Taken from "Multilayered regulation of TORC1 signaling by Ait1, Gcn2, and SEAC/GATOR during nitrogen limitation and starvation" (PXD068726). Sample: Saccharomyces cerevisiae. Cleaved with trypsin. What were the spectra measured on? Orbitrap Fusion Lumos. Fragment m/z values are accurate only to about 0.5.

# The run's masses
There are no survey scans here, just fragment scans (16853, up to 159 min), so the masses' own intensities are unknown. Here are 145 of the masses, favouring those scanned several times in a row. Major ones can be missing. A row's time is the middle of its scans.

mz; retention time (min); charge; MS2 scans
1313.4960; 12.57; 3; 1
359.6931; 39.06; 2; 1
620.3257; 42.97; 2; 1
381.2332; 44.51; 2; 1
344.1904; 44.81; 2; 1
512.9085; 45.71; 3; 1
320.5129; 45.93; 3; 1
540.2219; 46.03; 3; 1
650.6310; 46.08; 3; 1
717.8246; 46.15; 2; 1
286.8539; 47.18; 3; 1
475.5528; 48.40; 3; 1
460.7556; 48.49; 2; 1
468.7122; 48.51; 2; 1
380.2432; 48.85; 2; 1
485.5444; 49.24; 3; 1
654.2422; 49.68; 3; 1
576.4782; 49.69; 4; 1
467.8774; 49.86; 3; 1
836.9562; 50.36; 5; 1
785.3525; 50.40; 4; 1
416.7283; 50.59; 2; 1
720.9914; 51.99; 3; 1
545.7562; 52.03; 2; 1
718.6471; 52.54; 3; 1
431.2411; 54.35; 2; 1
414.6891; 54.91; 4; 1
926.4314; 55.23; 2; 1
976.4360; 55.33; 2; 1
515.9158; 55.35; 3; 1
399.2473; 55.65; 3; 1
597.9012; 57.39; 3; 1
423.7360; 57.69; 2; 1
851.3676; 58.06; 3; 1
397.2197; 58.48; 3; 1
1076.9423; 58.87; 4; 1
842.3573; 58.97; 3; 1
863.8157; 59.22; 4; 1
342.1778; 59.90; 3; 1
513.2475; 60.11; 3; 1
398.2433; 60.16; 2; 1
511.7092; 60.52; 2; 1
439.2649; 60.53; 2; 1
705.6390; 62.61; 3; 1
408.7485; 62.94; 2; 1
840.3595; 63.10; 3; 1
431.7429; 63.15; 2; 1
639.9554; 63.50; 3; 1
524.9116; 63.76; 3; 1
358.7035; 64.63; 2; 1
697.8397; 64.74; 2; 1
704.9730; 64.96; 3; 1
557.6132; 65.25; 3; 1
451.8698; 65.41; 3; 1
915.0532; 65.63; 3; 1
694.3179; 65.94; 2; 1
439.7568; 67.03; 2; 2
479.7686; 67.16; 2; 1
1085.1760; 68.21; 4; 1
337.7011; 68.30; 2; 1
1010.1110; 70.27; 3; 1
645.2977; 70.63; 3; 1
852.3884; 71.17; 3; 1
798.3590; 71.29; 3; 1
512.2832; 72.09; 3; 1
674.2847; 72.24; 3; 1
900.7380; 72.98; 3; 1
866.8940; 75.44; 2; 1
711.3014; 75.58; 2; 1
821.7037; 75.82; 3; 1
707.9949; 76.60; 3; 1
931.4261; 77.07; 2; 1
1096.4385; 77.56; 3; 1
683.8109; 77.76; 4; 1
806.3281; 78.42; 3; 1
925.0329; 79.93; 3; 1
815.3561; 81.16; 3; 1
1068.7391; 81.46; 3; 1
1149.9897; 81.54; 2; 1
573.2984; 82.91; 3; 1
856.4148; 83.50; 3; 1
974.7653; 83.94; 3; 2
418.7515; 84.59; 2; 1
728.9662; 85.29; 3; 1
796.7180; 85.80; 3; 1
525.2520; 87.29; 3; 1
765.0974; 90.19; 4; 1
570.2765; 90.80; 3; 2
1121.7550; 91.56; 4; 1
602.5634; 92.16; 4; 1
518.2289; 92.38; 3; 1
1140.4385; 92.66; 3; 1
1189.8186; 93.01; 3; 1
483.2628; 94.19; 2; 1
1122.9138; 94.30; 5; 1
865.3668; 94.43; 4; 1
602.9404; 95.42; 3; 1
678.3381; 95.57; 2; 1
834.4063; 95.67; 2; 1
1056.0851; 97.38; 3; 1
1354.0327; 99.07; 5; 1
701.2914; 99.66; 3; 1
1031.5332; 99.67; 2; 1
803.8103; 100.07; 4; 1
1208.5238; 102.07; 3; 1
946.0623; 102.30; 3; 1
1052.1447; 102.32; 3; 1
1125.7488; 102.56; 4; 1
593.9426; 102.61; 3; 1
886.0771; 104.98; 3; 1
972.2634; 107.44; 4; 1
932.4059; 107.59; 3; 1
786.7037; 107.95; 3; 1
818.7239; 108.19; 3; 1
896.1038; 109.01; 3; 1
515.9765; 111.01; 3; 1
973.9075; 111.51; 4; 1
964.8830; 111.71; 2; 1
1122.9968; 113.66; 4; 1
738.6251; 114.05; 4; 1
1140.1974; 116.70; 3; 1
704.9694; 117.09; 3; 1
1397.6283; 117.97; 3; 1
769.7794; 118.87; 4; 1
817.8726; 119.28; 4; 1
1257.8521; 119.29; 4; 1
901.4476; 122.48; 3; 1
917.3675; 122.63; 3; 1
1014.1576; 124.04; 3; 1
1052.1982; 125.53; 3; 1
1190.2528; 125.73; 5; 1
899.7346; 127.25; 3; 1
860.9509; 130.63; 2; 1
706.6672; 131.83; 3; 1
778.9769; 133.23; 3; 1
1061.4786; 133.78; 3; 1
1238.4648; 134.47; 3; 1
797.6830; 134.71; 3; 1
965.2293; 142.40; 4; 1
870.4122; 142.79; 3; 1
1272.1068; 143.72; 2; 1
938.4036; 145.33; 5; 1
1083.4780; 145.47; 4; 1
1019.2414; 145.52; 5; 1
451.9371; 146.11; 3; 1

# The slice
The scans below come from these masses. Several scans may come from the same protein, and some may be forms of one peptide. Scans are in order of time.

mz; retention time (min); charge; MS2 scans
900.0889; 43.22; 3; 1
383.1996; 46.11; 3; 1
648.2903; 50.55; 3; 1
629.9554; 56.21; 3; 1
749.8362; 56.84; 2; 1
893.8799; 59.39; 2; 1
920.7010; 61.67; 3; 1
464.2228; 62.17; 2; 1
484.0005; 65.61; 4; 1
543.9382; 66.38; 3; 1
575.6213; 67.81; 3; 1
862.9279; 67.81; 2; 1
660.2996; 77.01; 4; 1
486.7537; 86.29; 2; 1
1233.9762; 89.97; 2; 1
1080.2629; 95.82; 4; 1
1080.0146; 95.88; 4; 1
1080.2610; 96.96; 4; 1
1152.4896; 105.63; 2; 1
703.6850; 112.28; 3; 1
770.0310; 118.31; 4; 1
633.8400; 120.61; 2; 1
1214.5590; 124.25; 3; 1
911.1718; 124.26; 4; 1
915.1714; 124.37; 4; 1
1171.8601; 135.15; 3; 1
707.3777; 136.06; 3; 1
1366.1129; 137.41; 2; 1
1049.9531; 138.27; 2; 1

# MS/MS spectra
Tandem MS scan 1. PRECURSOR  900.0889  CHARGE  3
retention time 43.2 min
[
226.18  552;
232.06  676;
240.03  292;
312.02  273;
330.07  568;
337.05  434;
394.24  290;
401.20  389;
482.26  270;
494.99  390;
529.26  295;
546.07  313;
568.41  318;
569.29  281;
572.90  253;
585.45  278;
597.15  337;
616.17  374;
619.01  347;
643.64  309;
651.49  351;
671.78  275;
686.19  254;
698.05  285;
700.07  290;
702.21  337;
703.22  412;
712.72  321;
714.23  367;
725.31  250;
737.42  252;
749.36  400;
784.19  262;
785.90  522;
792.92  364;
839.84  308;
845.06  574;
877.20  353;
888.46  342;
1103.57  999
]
Peak assignments:
232.06	y2
312.02	b3-H2O
330.07	b3
401.20	b4
529.26	b6
616.17	y5
686.19	y6-NH3 or a8
703.22	y6
714.23	b8
725.31	b15-H2O^2
784.19	b9-NH3 or y14-H2O^2
792.92	y14^2
888.46	y8
1103.57	y10
Match: TNNAAGANSGQQPQQQSQGQSQQQGR - good
Protein: SAGA complex/transcription factor TFIID complex subunit TAF5 (TAF5, P38129)

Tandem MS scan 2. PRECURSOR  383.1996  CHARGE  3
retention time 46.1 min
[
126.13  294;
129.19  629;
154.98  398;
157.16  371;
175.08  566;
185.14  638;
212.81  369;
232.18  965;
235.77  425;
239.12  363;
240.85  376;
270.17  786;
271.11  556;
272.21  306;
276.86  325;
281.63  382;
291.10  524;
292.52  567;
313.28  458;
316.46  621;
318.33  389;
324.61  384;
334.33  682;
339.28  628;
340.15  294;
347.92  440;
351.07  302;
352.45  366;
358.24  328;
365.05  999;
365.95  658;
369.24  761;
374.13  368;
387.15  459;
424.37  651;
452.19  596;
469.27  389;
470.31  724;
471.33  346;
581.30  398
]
Peak assignments:
129.19	a1
157.16	y1-H2O
175.08	y1
232.18	y2
235.77	y4^2
270.17	b2
339.28	b3-H3PO4
369.24	y3
470.31	y4
Match: RIS(ph)LQTHGR - tentative; alternatively RISLQT(ph)HGR - speculative
Protein: Protein kinase C-like 1 (PKC1, P24583)

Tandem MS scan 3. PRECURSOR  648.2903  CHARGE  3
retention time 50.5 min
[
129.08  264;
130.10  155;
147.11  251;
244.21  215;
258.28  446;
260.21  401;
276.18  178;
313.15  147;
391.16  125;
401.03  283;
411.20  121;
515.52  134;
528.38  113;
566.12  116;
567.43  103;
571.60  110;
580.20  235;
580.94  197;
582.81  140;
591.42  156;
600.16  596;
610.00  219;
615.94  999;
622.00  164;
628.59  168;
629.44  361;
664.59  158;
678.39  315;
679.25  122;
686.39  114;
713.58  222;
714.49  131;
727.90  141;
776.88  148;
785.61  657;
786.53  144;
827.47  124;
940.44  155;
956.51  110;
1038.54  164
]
Peak assignments:
129.08	a1 or y1-H2O
147.11	y1
276.18	y2
391.16	y3
401.03	b7-H3PO4^2
580.20	b10-H3PO4^2
615.94	parent-H3PO4^3
629.44	b10^2
686.39	y6
776.88	b13^2
785.61	b14-H3PO4^2
Match: RS(ph)RDSESTEEPVVDEK - fair; alternatively RSRDSES(ph)TEEPVVDEK - speculative
Protein: ATP-dependent RNA helicase HAS1 (HAS1, Q03532)

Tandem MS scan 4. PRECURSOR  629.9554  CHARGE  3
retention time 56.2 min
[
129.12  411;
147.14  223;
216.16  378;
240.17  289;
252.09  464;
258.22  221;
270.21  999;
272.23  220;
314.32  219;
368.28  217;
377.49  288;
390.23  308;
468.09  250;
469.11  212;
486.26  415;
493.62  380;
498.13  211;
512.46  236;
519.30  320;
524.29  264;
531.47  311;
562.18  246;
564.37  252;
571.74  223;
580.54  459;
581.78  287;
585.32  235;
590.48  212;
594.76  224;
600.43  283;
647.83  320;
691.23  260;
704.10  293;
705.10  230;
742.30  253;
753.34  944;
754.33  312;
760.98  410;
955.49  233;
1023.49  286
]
Peak assignments:
270.21	b3-H3PO4
368.28	b3
377.49	y7^2
390.23	y4
519.30	y5
524.29	b14^3
590.48	y11^2
691.23	b6-H2O
704.10	y13^2
753.34	y7
754.33	y7 M+1
760.98	y14^2
Match: SS(ph)LNLNTTSHPHEASGR - tentative; alternatively S(ph)SLNLNTTSHPHEASGR - tentative
Protein: Protein WHI3 (WHI3, P34761)

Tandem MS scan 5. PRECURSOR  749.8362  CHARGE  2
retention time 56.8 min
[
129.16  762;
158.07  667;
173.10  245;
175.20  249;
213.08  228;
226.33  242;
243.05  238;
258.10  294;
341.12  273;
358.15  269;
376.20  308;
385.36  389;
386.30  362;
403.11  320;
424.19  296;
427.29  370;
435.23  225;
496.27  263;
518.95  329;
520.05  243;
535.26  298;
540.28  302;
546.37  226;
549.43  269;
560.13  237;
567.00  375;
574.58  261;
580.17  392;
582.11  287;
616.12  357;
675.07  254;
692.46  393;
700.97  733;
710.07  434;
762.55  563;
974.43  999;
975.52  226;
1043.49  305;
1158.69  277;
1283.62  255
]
Peak assignments:
175.20	y1
226.33	b2-NH3
243.05	b2
341.12	b3-NH3
358.15	b3
427.29	b4-H3PO4
675.07	y6
700.97	parent-H3PO4^2
762.55	y7
974.43	y9
975.52	y9 M+1
1043.49	y10-H3PO4
1158.69	y11-H3PO4
Match: KNDS(ph)PDSNSISVR - good
Protein: Protein TRI1 (TRI1, Q05024)

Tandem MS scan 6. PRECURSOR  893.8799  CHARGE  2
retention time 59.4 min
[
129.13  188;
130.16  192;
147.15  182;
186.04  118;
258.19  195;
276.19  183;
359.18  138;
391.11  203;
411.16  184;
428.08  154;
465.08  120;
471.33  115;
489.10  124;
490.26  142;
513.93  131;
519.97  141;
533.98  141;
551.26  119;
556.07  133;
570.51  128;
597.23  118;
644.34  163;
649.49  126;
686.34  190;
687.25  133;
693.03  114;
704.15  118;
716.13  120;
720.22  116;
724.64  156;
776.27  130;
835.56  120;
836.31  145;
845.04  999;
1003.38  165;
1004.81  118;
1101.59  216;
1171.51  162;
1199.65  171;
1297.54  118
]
Peak assignments:
129.13	y1-H2O
147.15	y1
258.19	y2-H2O
276.19	y2
359.18	b3
391.11	y3
428.08	b4-H3PO4
490.26	y4
644.34	b6-H3PO4
686.34	y6
845.04	parent-H3PO4^2
1003.38	b9-H3PO4
1199.65	b11-H3PO4
1297.54	b11
Match: SRDS(ph)ESTEEPVVDEK - tentative; alternatively SRDSES(ph)TEEPVVDEK - speculative; alternatively SRDSEST(ph)EEPVVDEK - speculative
Protein: ATP-dependent RNA helicase HAS1 (HAS1, Q03532)

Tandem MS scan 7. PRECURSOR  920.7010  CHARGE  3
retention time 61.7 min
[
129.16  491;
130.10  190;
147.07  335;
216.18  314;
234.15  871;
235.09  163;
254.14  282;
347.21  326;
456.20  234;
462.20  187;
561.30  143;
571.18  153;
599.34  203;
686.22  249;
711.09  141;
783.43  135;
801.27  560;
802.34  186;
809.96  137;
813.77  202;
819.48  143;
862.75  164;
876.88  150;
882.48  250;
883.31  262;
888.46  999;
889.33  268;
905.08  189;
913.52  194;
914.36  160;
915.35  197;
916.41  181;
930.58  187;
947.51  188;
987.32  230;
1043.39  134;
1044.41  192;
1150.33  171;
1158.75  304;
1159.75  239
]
Peak assignments:
129.16	a1 or y1-H2O
147.07	y1
234.15	y2
254.14	b2
347.21	y3
456.20	b4
462.20	y4
561.30	y5
571.18	b5
686.22	b6
711.09	y12^2
801.27	b7
809.96	y14-H3PO4^2
819.48	y7
888.46	parent-H3PO4^3
915.35	b8
947.51	y8
987.32	b17-H3PO4^2
1044.41	b9
1150.33	b19^2
1158.75	b20-H3PO4^2
Match: RPSDDDDNES(ph)EDDDKQEEVDISK - firm
Protein: Periodic tryptophan protein 2 (PWP2, P25635)

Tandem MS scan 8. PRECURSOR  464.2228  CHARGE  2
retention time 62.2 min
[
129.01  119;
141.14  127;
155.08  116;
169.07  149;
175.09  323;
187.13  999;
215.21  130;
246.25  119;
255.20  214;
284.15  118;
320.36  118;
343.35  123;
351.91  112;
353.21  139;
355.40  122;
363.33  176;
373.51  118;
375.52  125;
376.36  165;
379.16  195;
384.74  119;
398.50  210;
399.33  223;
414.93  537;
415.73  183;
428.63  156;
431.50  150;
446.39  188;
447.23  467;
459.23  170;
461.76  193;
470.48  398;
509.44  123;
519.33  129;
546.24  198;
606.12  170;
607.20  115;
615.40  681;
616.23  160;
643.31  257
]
Peak assignments:
175.09	y1
187.13	a2
215.21	b2
284.15	b3-H3PO4
376.36	y3
414.93	parent-H3PO4^2
447.23	y4
546.24	y5
615.40	y6-H3PO4
616.23	y6-H3PO4 M+1
Match: TLS(ph)VANSR - fair; alternatively T(ph)LSVANSR - speculative
Protein: Vacuolar protein sorting-associated protein 54 (VPS54, Q12071)

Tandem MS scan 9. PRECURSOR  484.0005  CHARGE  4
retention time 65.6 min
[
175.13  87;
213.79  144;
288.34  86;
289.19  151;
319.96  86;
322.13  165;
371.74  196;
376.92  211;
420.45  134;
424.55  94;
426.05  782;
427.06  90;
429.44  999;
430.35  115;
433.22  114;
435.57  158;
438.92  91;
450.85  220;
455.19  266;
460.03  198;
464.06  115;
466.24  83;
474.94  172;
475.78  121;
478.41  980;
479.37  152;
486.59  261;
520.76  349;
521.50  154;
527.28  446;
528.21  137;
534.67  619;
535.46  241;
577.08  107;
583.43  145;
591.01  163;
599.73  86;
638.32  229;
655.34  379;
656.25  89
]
Peak assignments:
175.13	y1
213.79	y3^2
289.19	y2
426.05	y3
427.06	y3 M+1
429.44	b7-H3PO4^2
433.22	y7^2
478.41	b7^2
527.28	y4
528.21	y4 M+1
534.67	b8^2
583.43	b9^2
591.01	b10-H3PO4^2
638.32	y5-NH3
655.34	y5
656.25	y5 M+1
Match: FRRNS(ph)VDIPLQTHNR - firm
Protein: Uncharacterized protein YPL077C (YPL077C, Q02831)

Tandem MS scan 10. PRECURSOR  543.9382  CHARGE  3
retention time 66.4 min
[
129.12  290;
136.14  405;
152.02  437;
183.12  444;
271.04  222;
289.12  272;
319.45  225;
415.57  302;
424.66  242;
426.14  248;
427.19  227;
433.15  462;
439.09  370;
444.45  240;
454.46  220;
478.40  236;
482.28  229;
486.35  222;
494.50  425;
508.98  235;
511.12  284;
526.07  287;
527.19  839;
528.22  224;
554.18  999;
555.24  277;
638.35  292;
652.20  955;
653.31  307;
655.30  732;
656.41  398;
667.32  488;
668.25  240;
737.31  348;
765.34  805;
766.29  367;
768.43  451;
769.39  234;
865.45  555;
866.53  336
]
Relative to scan 9, the neutral mass is about 303.18 Da lighter. The peaks in common include that scan's y2, y3, y4, y5 and y7^2.
Peak assignments:
129.12	a1
136.14	b2^2
271.04	b2
289.12	y2
426.14	y3
433.15	y7^2
527.19	y4
528.22	y4 M+1
554.18	b5-H3PO4 or b10-H3PO4^2
638.35	y5-NH3
652.20	b5
653.31	b5 M+1
655.30	y5
656.41	y5 M+1
667.32	b6-H3PO4
668.25	b6-H3PO4 M+1
737.31	y12^2
765.34	b6
766.29	b6 M+1
768.43	y6
769.39	y6 M+1
865.45	y7
866.53	y7 M+1
Match: RNS(ph)VDIPLQTHNR - firm
Protein: Uncharacterized protein YPL077C (YPL077C, Q02831)

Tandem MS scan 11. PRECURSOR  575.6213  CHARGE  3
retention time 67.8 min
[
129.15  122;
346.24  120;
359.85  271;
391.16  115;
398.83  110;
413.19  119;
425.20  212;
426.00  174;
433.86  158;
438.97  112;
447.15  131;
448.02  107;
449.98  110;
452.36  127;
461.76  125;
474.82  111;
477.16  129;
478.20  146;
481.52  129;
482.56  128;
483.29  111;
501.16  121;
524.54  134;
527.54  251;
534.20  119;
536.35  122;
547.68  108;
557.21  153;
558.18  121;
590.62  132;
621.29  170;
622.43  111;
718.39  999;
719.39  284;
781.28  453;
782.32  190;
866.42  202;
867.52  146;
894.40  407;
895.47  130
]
Peak assignments:
129.15	y1-H2O
346.24	y4
359.85	y8^2
391.16	b8^2
398.83	b9-H3PO4^2
425.20	b5-H3PO4
534.20	y6
621.29	y7
718.39	y8
719.39	y8 M+1
781.28	b8
782.32	b8 M+1
894.40	b9
895.47	b9 M+1
Match: GGRT(ph)ASGNIIPSSTGAAK - tentative; alternatively GGRTAS(ph)GNIIPSSTGAAK - tentative
Protein: Glyceraldehyde-3-phosphate dehydrogenase 3 (TDH3, P00359) (or a close relative)

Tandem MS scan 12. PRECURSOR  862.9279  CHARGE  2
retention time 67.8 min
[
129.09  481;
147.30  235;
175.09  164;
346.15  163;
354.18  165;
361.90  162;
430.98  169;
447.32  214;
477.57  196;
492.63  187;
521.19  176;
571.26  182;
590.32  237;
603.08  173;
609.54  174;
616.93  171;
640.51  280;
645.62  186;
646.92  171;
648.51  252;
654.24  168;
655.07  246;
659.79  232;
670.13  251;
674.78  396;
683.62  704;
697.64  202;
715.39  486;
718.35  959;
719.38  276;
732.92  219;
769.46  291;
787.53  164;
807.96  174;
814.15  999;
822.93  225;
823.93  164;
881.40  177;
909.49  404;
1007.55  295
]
Peak assignments:
129.09	y1-H2O
147.30	y1
346.15	y4
354.18	b4-H3PO4
447.32	y5
670.13	b15-H3PO4^2
683.62	b8-H3PO4
718.35	y8
719.38	y8 M+1
814.15	parent-H3PO4^2
909.49	b10-H3PO4
1007.55	b10
Match: GGRT(ph)ASGNIIPSSTGAAK - tentative; alternatively GGRTAS(ph)GNIIPSSTGAAK - speculative
Protein: Glyceraldehyde-3-phosphate dehydrogenase 3 (TDH3, P00359) (or a close relative)

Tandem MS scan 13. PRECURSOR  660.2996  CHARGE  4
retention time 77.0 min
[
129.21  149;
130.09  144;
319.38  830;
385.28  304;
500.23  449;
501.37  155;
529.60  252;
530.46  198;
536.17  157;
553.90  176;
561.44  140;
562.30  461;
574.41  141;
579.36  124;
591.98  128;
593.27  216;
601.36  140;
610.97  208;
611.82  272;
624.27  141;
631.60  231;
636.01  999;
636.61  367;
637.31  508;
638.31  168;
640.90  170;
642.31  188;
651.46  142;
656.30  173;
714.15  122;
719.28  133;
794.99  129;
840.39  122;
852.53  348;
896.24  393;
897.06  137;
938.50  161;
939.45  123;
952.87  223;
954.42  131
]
Peak assignments:
129.21	a1
319.38	y5^2
385.28	y3
500.23	y4
501.37	y4 M+1
579.36	b4
601.36	b14^3
636.01	parent-H3PO4^4
637.31	y5
638.31	y5 M+1
642.31	y11-H2O^2
651.46	y11^2
794.99	b13-H3PO4^2
852.53	b14-H3PO4^2
896.24	b15-H3PO4^2
954.42	b8-H3PO4
Match: RQIT(ph)NEDDERYGEDSIHDLPR - good; alternatively RQITNEDDERY(ph)GEDSIHDLPR - speculative
Protein: Uncharacterized protein YPL077C (YPL077C, Q02831)

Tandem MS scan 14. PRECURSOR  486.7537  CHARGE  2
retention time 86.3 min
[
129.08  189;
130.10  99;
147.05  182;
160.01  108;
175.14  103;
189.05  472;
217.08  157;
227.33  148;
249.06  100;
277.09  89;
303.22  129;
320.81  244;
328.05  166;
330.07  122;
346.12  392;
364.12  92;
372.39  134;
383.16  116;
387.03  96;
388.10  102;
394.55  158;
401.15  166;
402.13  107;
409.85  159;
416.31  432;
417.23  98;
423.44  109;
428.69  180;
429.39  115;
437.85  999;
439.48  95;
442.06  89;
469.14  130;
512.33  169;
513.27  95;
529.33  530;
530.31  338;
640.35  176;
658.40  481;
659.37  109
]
Peak assignments:
129.08	y1-H2O
147.05	y1
217.08	b2-H3PO4
303.22	y2
346.12	b3-H3PO4
416.31	y3
417.23	y3 M+1
437.85	parent-H3PO4^2
512.33	y4-NH3
529.33	y4
640.35	y5-H2O
658.40	y5
659.37	y5 M+1
Match: S(ph)FELLRK - good
Protein: Inheritance of peroxisomes protein 2 (INP2, Q03824)

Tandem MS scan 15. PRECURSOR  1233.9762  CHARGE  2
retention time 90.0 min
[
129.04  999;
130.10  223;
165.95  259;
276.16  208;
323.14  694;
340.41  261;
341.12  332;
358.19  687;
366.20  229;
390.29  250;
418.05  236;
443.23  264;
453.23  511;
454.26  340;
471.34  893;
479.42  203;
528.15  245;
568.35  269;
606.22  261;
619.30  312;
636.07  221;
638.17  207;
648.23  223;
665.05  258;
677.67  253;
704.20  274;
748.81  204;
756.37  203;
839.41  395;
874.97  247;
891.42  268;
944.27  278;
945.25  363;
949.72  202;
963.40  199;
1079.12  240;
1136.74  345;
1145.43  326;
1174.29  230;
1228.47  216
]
Peak assignments:
129.04	y1-H2O
276.16	y2
340.41	b3-H2O
341.12	b3-NH3
358.19	b3
390.29	y3
443.23	a4
453.23	b4-H2O
471.34	b4
568.35	b5
648.23	y5
949.72	y15^2 or y16-H3PO4^2
Match: DNKLPLSNENDS(ph)S(ph)DEEENEK isolated at M+1 - tentative; alternatively DNKLPLS(ph)NENDS(ph)SDEEENEK isolated at M+1 - speculative; alternatively DNKLPLS(ph)NENDSS(ph)DEEENEK isolated at M+1 - speculative
Protein: Periodic tryptophan protein 2 (PWP2, P25635)

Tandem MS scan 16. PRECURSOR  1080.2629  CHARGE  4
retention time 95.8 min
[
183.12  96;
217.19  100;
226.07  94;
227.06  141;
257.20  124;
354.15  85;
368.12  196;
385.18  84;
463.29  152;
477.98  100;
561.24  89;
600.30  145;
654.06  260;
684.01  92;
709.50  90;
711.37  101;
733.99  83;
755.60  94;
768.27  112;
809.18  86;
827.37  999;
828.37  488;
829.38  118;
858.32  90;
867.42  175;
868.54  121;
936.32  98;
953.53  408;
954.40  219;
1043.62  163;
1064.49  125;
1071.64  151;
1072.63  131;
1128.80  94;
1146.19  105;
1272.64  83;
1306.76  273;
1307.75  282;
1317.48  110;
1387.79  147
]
Peak assignments:
226.07	b2-H2O
227.06	b2-NH3
257.20	y2-H2O
463.29	y4
600.30	y5
654.06	y11^2
711.37	y6-NH3
827.37	b7
828.37	b7 M+1
953.53	y8
954.40	y8 M+1
1043.62	a9
1064.49	y9-NH3
1071.64	b9
1272.64	b11
1306.76	y11
1307.75	y11 M+1
1317.48	y22^2
1387.79	b12
Match: SRFSFSDPFSNDSPLSQQQSQQQQQQPQQPQQHSTQK isolated at M+1 - fair
Protein: Protein WHI3 (WHI3, P34761), if the peptide is right

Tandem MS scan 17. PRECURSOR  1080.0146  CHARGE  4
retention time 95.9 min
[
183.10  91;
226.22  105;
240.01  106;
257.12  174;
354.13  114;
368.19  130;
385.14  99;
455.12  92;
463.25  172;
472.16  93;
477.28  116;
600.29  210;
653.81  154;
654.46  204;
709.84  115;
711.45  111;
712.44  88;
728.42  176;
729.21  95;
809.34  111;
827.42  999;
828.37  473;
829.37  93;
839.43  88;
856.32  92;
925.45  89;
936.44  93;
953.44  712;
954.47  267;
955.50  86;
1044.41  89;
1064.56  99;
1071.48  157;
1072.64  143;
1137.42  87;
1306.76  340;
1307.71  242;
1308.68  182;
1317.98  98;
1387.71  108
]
Peak assignments:
226.22	b2-H2O
257.12	y2-H2O
463.25	y4
477.28	y8^2
600.29	y5
653.81	y11^2
711.45	y6-NH3
728.42	y6
809.34	b7-H2O
827.42	b7
828.37	b7 M+1
839.43	y7-NH3
856.32	y7
936.44	y8-NH3
953.44	y8
954.47	y8 M+1
1064.56	y9-NH3
1071.48	b9
1306.76	y11
1307.71	y11 M+1
1387.71	b12
Match: SRFSFSDPFSNDSPLSQQQSQQQQQQPQQPQQHSTQK - good
Protein: Protein WHI3 (WHI3, P34761)

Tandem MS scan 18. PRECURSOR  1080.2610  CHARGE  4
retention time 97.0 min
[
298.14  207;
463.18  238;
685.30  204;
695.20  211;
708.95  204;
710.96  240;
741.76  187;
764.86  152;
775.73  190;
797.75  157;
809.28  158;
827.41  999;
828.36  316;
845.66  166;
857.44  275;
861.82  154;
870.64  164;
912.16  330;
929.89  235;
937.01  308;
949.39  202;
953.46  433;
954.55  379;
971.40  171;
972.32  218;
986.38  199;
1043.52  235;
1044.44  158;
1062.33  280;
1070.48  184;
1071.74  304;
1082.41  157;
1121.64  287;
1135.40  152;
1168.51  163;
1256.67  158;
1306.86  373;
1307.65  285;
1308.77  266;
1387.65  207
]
Peak assignments:
463.18	y4
809.28	b7-H2O
827.41	b7
828.36	b7 M+1
953.46	y8
1043.52	a9
1071.74	b9
1082.41	y18^2
1306.86	y11
1387.65	b12
Match: SRFSFSDPFSNDSPLSQQQSQQQ(deam)QQQPQQPQQHSTQK - speculative; alternatively SRFSFSDPFSNDSPLSQQQSQQ(deam)QQQQPQQPQQHSTQK - speculative; alternatively SRFSFSDPFSNDSPLSQQQSQ(deam)QQQQQPQQPQQHSTQK - speculative; alternatively SRFSFSDPFSNDSPLSQQQSQQQQQQPQQPQQHSTQK isolated at M+1 - speculative
Protein: Protein WHI3 (WHI3, P34761), if the peptide is right

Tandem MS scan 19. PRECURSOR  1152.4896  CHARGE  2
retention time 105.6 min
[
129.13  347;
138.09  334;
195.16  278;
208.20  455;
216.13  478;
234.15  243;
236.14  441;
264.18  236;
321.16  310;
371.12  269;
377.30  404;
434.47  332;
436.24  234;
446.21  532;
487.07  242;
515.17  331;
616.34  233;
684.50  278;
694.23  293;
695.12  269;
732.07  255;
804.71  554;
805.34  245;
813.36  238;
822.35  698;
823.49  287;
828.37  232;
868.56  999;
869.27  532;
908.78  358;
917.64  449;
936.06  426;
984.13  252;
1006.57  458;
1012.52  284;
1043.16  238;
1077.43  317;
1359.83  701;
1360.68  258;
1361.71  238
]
Peak assignments:
129.13	y1-H2O
216.13	b2
234.15	y2
321.16	y3
436.24	y4
694.23	y6
805.34	y7-NH3
822.35	y7
823.49	y7 M+1
868.56	y17-H3PO4^2
869.27	y16^2
917.64	y17^2
1006.57	y9
1077.43	y10
1359.83	y13
1360.68	y13 M+1
Match: NTSS(ph)PPIS(ph)PNAAAIQEEDSSK isolated at M+1 - tentative; alternatively NTS(ph)S(ph)PPISPNAAAIQEEDSSK isolated at M+1 - speculative; alternatively NTS(ph)SPPIS(ph)PNAAAIQEEDSSK isolated at M+1 - speculative
Protein: Protein PEA2 (PEA2, P40091)

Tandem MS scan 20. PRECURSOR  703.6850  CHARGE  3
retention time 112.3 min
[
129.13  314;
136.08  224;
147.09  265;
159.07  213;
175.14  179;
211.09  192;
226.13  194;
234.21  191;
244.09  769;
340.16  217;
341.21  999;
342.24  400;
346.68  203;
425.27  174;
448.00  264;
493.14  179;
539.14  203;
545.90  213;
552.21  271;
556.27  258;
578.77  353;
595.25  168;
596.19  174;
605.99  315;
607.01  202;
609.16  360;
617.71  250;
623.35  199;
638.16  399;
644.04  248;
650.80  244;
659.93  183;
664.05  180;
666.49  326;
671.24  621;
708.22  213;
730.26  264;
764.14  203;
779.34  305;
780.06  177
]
Peak assignments:
129.13	y1-H2O
147.09	y1
226.13	b2-H2O or y2-H2O
244.09	y2 or b2
341.21	y3
609.16	b10^2 or y11^2
617.71	b11-H3PO4^2
638.16	b5
666.49	b11^2
708.22	b6-NH3
730.26	b13-H3PO4^2
779.34	b13^2
Match: KDS(ph)NLSS(ph)PARDILPLPPK isolated at M+1 - tentative; alternatively KDSNLS(ph)S(ph)PARDILPLPPK isolated at M+1 - speculative; alternatively KDS(ph)NLS(ph)SPARDILPLPPK isolated at M+1 - speculative
Protein: SAGA complex/transcription factor TFIID complex subunit TAF5 (TAF5, P38129)

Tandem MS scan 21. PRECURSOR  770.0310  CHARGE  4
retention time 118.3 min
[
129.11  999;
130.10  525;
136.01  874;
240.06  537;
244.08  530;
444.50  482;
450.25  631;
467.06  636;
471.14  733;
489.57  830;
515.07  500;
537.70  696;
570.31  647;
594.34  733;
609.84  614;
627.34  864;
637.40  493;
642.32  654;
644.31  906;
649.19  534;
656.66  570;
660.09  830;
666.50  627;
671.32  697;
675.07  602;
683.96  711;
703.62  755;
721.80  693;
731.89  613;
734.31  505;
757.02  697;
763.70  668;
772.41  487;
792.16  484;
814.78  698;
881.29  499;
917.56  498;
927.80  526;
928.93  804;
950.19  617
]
Peak assignments: -
Match: unidentified

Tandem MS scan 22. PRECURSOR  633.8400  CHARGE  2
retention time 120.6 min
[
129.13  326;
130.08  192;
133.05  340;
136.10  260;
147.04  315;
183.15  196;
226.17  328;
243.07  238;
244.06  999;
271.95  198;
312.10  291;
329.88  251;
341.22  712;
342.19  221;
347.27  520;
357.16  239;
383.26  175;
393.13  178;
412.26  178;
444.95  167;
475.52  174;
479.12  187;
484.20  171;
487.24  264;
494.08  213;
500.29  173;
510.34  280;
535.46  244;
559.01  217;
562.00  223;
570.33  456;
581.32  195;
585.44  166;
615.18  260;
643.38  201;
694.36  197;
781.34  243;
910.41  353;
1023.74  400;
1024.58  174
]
Peak assignments:
129.13	y1-H2O
147.04	y1
226.17	b2-H2O
244.06	b2
347.27	y3
357.16	b3
494.08	y4
581.32	y5
694.36	y6
781.34	y7
910.41	y8
Match: KDLESLSM(ox)ISK - firm
Protein: Exoribonuclease II, mitochondrial (DSS1, P39112)

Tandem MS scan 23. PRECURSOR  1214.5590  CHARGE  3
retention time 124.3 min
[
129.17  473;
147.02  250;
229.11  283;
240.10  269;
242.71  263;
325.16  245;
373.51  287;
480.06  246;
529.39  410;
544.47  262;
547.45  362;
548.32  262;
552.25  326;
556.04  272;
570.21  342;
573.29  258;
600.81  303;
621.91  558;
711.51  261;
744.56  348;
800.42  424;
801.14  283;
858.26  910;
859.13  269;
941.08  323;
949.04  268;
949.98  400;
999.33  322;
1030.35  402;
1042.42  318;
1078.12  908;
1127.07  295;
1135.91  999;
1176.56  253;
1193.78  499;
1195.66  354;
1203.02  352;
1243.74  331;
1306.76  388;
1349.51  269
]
Peak assignments:
544.47	y5
621.91	y11^2
744.56	y7
800.42	b8-H2O or y14^2
858.26	y8
859.13	y8 M+1
1078.12	y20-H3PO4^2 or b20^2
1127.07	y20^2
Match: KMTEAGSLDLIDDAGENS(ph)DLEDRIDNSLPGSQR - good
Protein: Periodic tryptophan protein 2 (PWP2, P25635)

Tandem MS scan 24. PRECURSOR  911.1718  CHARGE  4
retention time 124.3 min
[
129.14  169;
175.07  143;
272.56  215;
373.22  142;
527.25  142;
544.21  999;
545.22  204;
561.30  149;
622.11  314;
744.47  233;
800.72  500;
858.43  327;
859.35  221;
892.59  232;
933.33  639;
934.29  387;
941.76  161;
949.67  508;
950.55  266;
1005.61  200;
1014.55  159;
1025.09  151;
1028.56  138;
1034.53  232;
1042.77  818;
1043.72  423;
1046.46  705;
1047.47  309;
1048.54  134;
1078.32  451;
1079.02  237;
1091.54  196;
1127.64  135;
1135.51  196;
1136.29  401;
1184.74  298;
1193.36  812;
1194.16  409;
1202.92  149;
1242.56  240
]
The same neutral mass as scan 23, in a different charge state and at about the same time. Shared peaks include scan 23's y5, y7 and y8.
Peak assignments:
175.07	y1
272.56	y5^2
527.25	y5-NH3
544.21	y5
545.22	y5 M+1
561.30	b5
744.47	y7
858.43	y8
859.35	y8 M+1
892.59	y16-H3PO4^2
933.33	b9
934.29	b9 M+1
941.76	y16^2
949.67	y17-H3PO4^2
1046.46	b10
1047.47	b10 M+1
1078.32	b20^2
1091.54	y19^2
1135.51	y21-H3PO4^2
1184.74	y21^2
1242.56	y11
Match: KMTEAGSLDLIDDAGENS(ph)DLEDRIDNSLPGSQR - good
Protein: Periodic tryptophan protein 2 (PWP2, P25635)

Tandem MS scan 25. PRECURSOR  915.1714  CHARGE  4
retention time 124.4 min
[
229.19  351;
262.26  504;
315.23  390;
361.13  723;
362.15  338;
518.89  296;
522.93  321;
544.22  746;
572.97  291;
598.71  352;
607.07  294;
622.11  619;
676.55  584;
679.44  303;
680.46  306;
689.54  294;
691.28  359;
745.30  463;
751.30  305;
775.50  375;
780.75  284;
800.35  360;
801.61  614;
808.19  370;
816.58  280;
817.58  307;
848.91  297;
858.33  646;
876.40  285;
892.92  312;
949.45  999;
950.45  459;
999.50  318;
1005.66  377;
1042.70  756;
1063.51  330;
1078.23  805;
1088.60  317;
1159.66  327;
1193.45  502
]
Compared with scan 24, the neutral mass is about 16.00 Da heavier. Shared peaks include scan 24's y5 and y8. Moved by the same mass: that scan's b9 to 949.45.
Peak assignments:
361.13	b7^2
544.22	y5
679.44	y12^2
848.91	y15-H2O^2
858.33	y8
949.45	b9
950.45	b9 M+1
1159.66	b22-H3PO4^2
Match: KM(ox)TEAGSLDLIDDAGENS(ph)DLEDRIDNSLPGSQR - good
Protein: Periodic tryptophan protein 2 (PWP2, P25635)

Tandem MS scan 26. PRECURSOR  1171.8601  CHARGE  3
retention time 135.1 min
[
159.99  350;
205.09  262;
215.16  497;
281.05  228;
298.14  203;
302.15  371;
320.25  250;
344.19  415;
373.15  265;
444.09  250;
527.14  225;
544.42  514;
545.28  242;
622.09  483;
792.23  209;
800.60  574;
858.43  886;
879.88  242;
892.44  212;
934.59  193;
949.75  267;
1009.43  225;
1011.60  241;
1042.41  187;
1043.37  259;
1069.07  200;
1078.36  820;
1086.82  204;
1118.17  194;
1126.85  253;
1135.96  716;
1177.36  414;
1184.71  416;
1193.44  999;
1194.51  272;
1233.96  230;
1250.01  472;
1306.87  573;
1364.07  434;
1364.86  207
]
Compared with scan 23, the neutral mass is about 128.10 Da lighter. The peaks in common include scan 23's y5, y8 and y20^2.
Peak assignments:
205.09	a2
215.16	b2-H2O
344.19	b3-H2O
373.15	y3-NH3 or y7^2
527.14	y5-NH3
544.42	y5
545.28	y5 M+1
622.09	y11^2 or y16-H2O^3
800.60	y14^2
858.43	y8
892.44	y16-H3PO4^2
949.75	y17-H3PO4^2
1042.41	y19-H3PO4^2
1118.17	y20-H2O^2
1126.85	y20^2
1184.71	y21^2
Match: MTEAGSLDLIDDAGENS(ph)DLEDRIDNSLPGSQR - good
Protein: Periodic tryptophan protein 2 (PWP2, P25635)

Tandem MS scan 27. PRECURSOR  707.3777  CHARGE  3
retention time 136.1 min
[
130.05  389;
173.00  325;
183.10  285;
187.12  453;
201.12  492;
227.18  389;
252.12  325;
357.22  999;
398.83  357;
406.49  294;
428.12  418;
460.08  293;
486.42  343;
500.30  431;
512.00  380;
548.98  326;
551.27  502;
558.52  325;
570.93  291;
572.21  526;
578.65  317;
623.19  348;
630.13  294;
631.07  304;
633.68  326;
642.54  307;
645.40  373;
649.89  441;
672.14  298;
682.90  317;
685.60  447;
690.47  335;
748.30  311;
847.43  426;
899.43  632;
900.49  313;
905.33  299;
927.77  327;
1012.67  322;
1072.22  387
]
Peak assignments:
173.00	a2
183.10	b2-H2O
201.12	b2
357.22	y3
428.12	b4
570.93	y10^2
572.21	y5
685.60	y6
847.43	y14^2
899.43	y8
900.49	y8 M+1
1012.67	y9
Match: SLINQNT(ph)QEITILSQPLK - fair
Protein: Kinetochore protein NDC80 (NDC80, P40460), if the peptide is right

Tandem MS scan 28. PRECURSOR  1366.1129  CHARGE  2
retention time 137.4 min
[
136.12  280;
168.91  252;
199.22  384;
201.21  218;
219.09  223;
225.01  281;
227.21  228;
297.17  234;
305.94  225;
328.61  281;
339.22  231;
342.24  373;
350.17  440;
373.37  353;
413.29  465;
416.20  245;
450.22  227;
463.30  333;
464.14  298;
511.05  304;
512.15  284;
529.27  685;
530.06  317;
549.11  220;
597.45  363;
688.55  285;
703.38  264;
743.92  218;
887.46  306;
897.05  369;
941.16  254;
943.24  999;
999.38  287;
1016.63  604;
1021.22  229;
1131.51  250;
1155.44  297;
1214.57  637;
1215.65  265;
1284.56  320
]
Peak assignments:
136.12	immonium Y
199.22	a2
227.21	b2
342.24	b3
413.29	b4
416.20	y3
529.27	y4
887.46	y7
1016.63	y8
1131.51	y9
1214.57	y10-H2O
1215.65	y10-H2O M+1
Match: LIDAYGGDLELS(ph)GDTDEENDIQLR - tentative; alternatively LIDAYGGDLELSGDT(ph)DEENDIQLR - tentative
Protein: Ubiquitin ligase complex F-box protein UFO1 (UFO1, Q04511)

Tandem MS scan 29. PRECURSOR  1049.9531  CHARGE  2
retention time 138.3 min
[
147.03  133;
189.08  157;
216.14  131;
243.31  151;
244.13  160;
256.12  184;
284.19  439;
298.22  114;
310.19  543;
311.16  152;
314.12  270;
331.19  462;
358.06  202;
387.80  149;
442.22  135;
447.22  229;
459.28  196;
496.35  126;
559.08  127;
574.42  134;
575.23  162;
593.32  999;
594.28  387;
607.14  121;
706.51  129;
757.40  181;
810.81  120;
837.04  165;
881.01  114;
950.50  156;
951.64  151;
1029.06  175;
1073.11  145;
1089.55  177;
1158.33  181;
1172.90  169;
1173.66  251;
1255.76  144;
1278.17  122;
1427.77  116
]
Peak assignments:
147.03	y1
310.19	y2
331.19	b3-H3PO4
459.28	b4-H3PO4
496.35	y3
574.42	b5-H3PO4
575.23	y4-H2O
593.32	y4
594.28	y4 M+1
706.51	y5
950.50	y7
1427.77	y11
Match: S(ph)FNQDYNTVDELPWYK - firm
Protein: Protein SFK1 (SFK1, P35735)

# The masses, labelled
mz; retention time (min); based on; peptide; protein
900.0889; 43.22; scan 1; TNNAAGANSGQQPQQQSQGQSQQQGR; TAF5
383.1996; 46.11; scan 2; RIS(ph)LQTHGR (site uncertain); PKC1
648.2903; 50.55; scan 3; RS(ph)RDSESTEEPVVDEK (site uncertain); HAS1
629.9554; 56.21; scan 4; SS(ph)LNLNTTSHPHEASGR (site uncertain); WHI3
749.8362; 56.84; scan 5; KNDS(ph)PDSNSISVR; TRI1
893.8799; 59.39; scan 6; SRDS(ph)ESTEEPVVDEK (site uncertain); HAS1
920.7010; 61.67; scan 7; RPSDDDDNES(ph)EDDDKQEEVDISK; PWP2
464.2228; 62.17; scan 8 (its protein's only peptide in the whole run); TLS(ph)VANSR (site uncertain); VPS54 (rests on one peptide)
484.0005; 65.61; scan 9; FRRNS(ph)VDIPLQTHNR; YPL077C
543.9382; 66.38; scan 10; RNS(ph)VDIPLQTHNR; YPL077C
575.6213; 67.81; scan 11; GGRT(ph)ASGNIIPSSTGAAK (site uncertain); TDH3 (or a close relative)
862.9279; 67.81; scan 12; GGRT(ph)ASGNIIPSSTGAAK (site uncertain); TDH3 (or a close relative)
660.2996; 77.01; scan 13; RQIT(ph)NEDDERYGEDSIHDLPR (site uncertain); YPL077C
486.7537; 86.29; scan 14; S(ph)FELLRK; INP2
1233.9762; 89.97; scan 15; DNKLPLSNENDS(ph)S(ph)DEEENEK isolated at M+1 (site uncertain); PWP2
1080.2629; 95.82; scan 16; SRFSFSDPFSNDSPLSQQQSQQQQQQPQQPQQHSTQK isolated at M+1 (uncertain); WHI3, if the peptide is right
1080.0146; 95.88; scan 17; SRFSFSDPFSNDSPLSQQQSQQQQQQPQQPQQHSTQK; WHI3
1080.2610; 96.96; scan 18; SRFSFSDPFSNDSPLSQQQSQQQ(deam)QQQPQQPQQHSTQK (only a guess); WHI3, if the peptide is right
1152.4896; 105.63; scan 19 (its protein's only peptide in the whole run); NTSS(ph)PPIS(ph)PNAAAIQEEDSSK isolated at M+1 (site uncertain); PEA2 (rests on one peptide)
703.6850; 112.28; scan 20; KDS(ph)NLSS(ph)PARDILPLPPK isolated at M+1 (site uncertain); TAF5
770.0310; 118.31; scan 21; unlabelled; -
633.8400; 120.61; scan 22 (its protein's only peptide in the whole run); KDLESLSM(ox)ISK; DSS1 (rests on one peptide)
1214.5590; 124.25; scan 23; KMTEAGSLDLIDDAGENS(ph)DLEDRIDNSLPGSQR; PWP2
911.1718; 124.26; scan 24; KMTEAGSLDLIDDAGENS(ph)DLEDRIDNSLPGSQR; PWP2
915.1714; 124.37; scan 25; KM(ox)TEAGSLDLIDDAGENS(ph)DLEDRIDNSLPGSQR; PWP2
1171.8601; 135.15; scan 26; MTEAGSLDLIDDAGENS(ph)DLEDRIDNSLPGSQR; PWP2
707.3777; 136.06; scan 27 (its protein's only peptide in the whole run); SLINQNT(ph)QEITILSQPLK (uncertain); NDC80, if the peptide is right (rests on one peptide)
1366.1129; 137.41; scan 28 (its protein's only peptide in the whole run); LIDAYGGDLELS(ph)GDTDEENDIQLR (site uncertain); UFO1 (rests on one peptide)
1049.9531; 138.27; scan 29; S(ph)FNQDYNTVDELPWYK; SFK1

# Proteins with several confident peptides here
- Scans 1 and 20: 2 peptides of SAGA complex/transcription factor TFIID complex subunit TAF5 (TAF5, P38129). These scans cover residues 25-50 and 409-426 of its 798 residues.
- Scans 3 and 6: 2 peptides of ATP-dependent RNA helicase HAS1 (HAS1, Q03532). These scans cover residues 8-23 of its 505 residues.
- Scans 4 and 17: 2 peptides of Protein WHI3 (WHI3, P34761). These scans cover residues 36-52 and 231-267 of its 661 residues. Scans 16 and 18 may belong here too.
- Scans 7, 15, 23, 24, 25 and 26: 4 peptides of Periodic tryptophan protein 2 (PWP2, P25635). These scans cover residues 223-245, 634-666 and 901-920 of its 923 residues.
- Scans 9, 10 and 13: 3 peptides of Uncharacterized protein YPL077C (YPL077C, Q02831). These scans cover residues 12-32 and 91-105 of its 240 residues.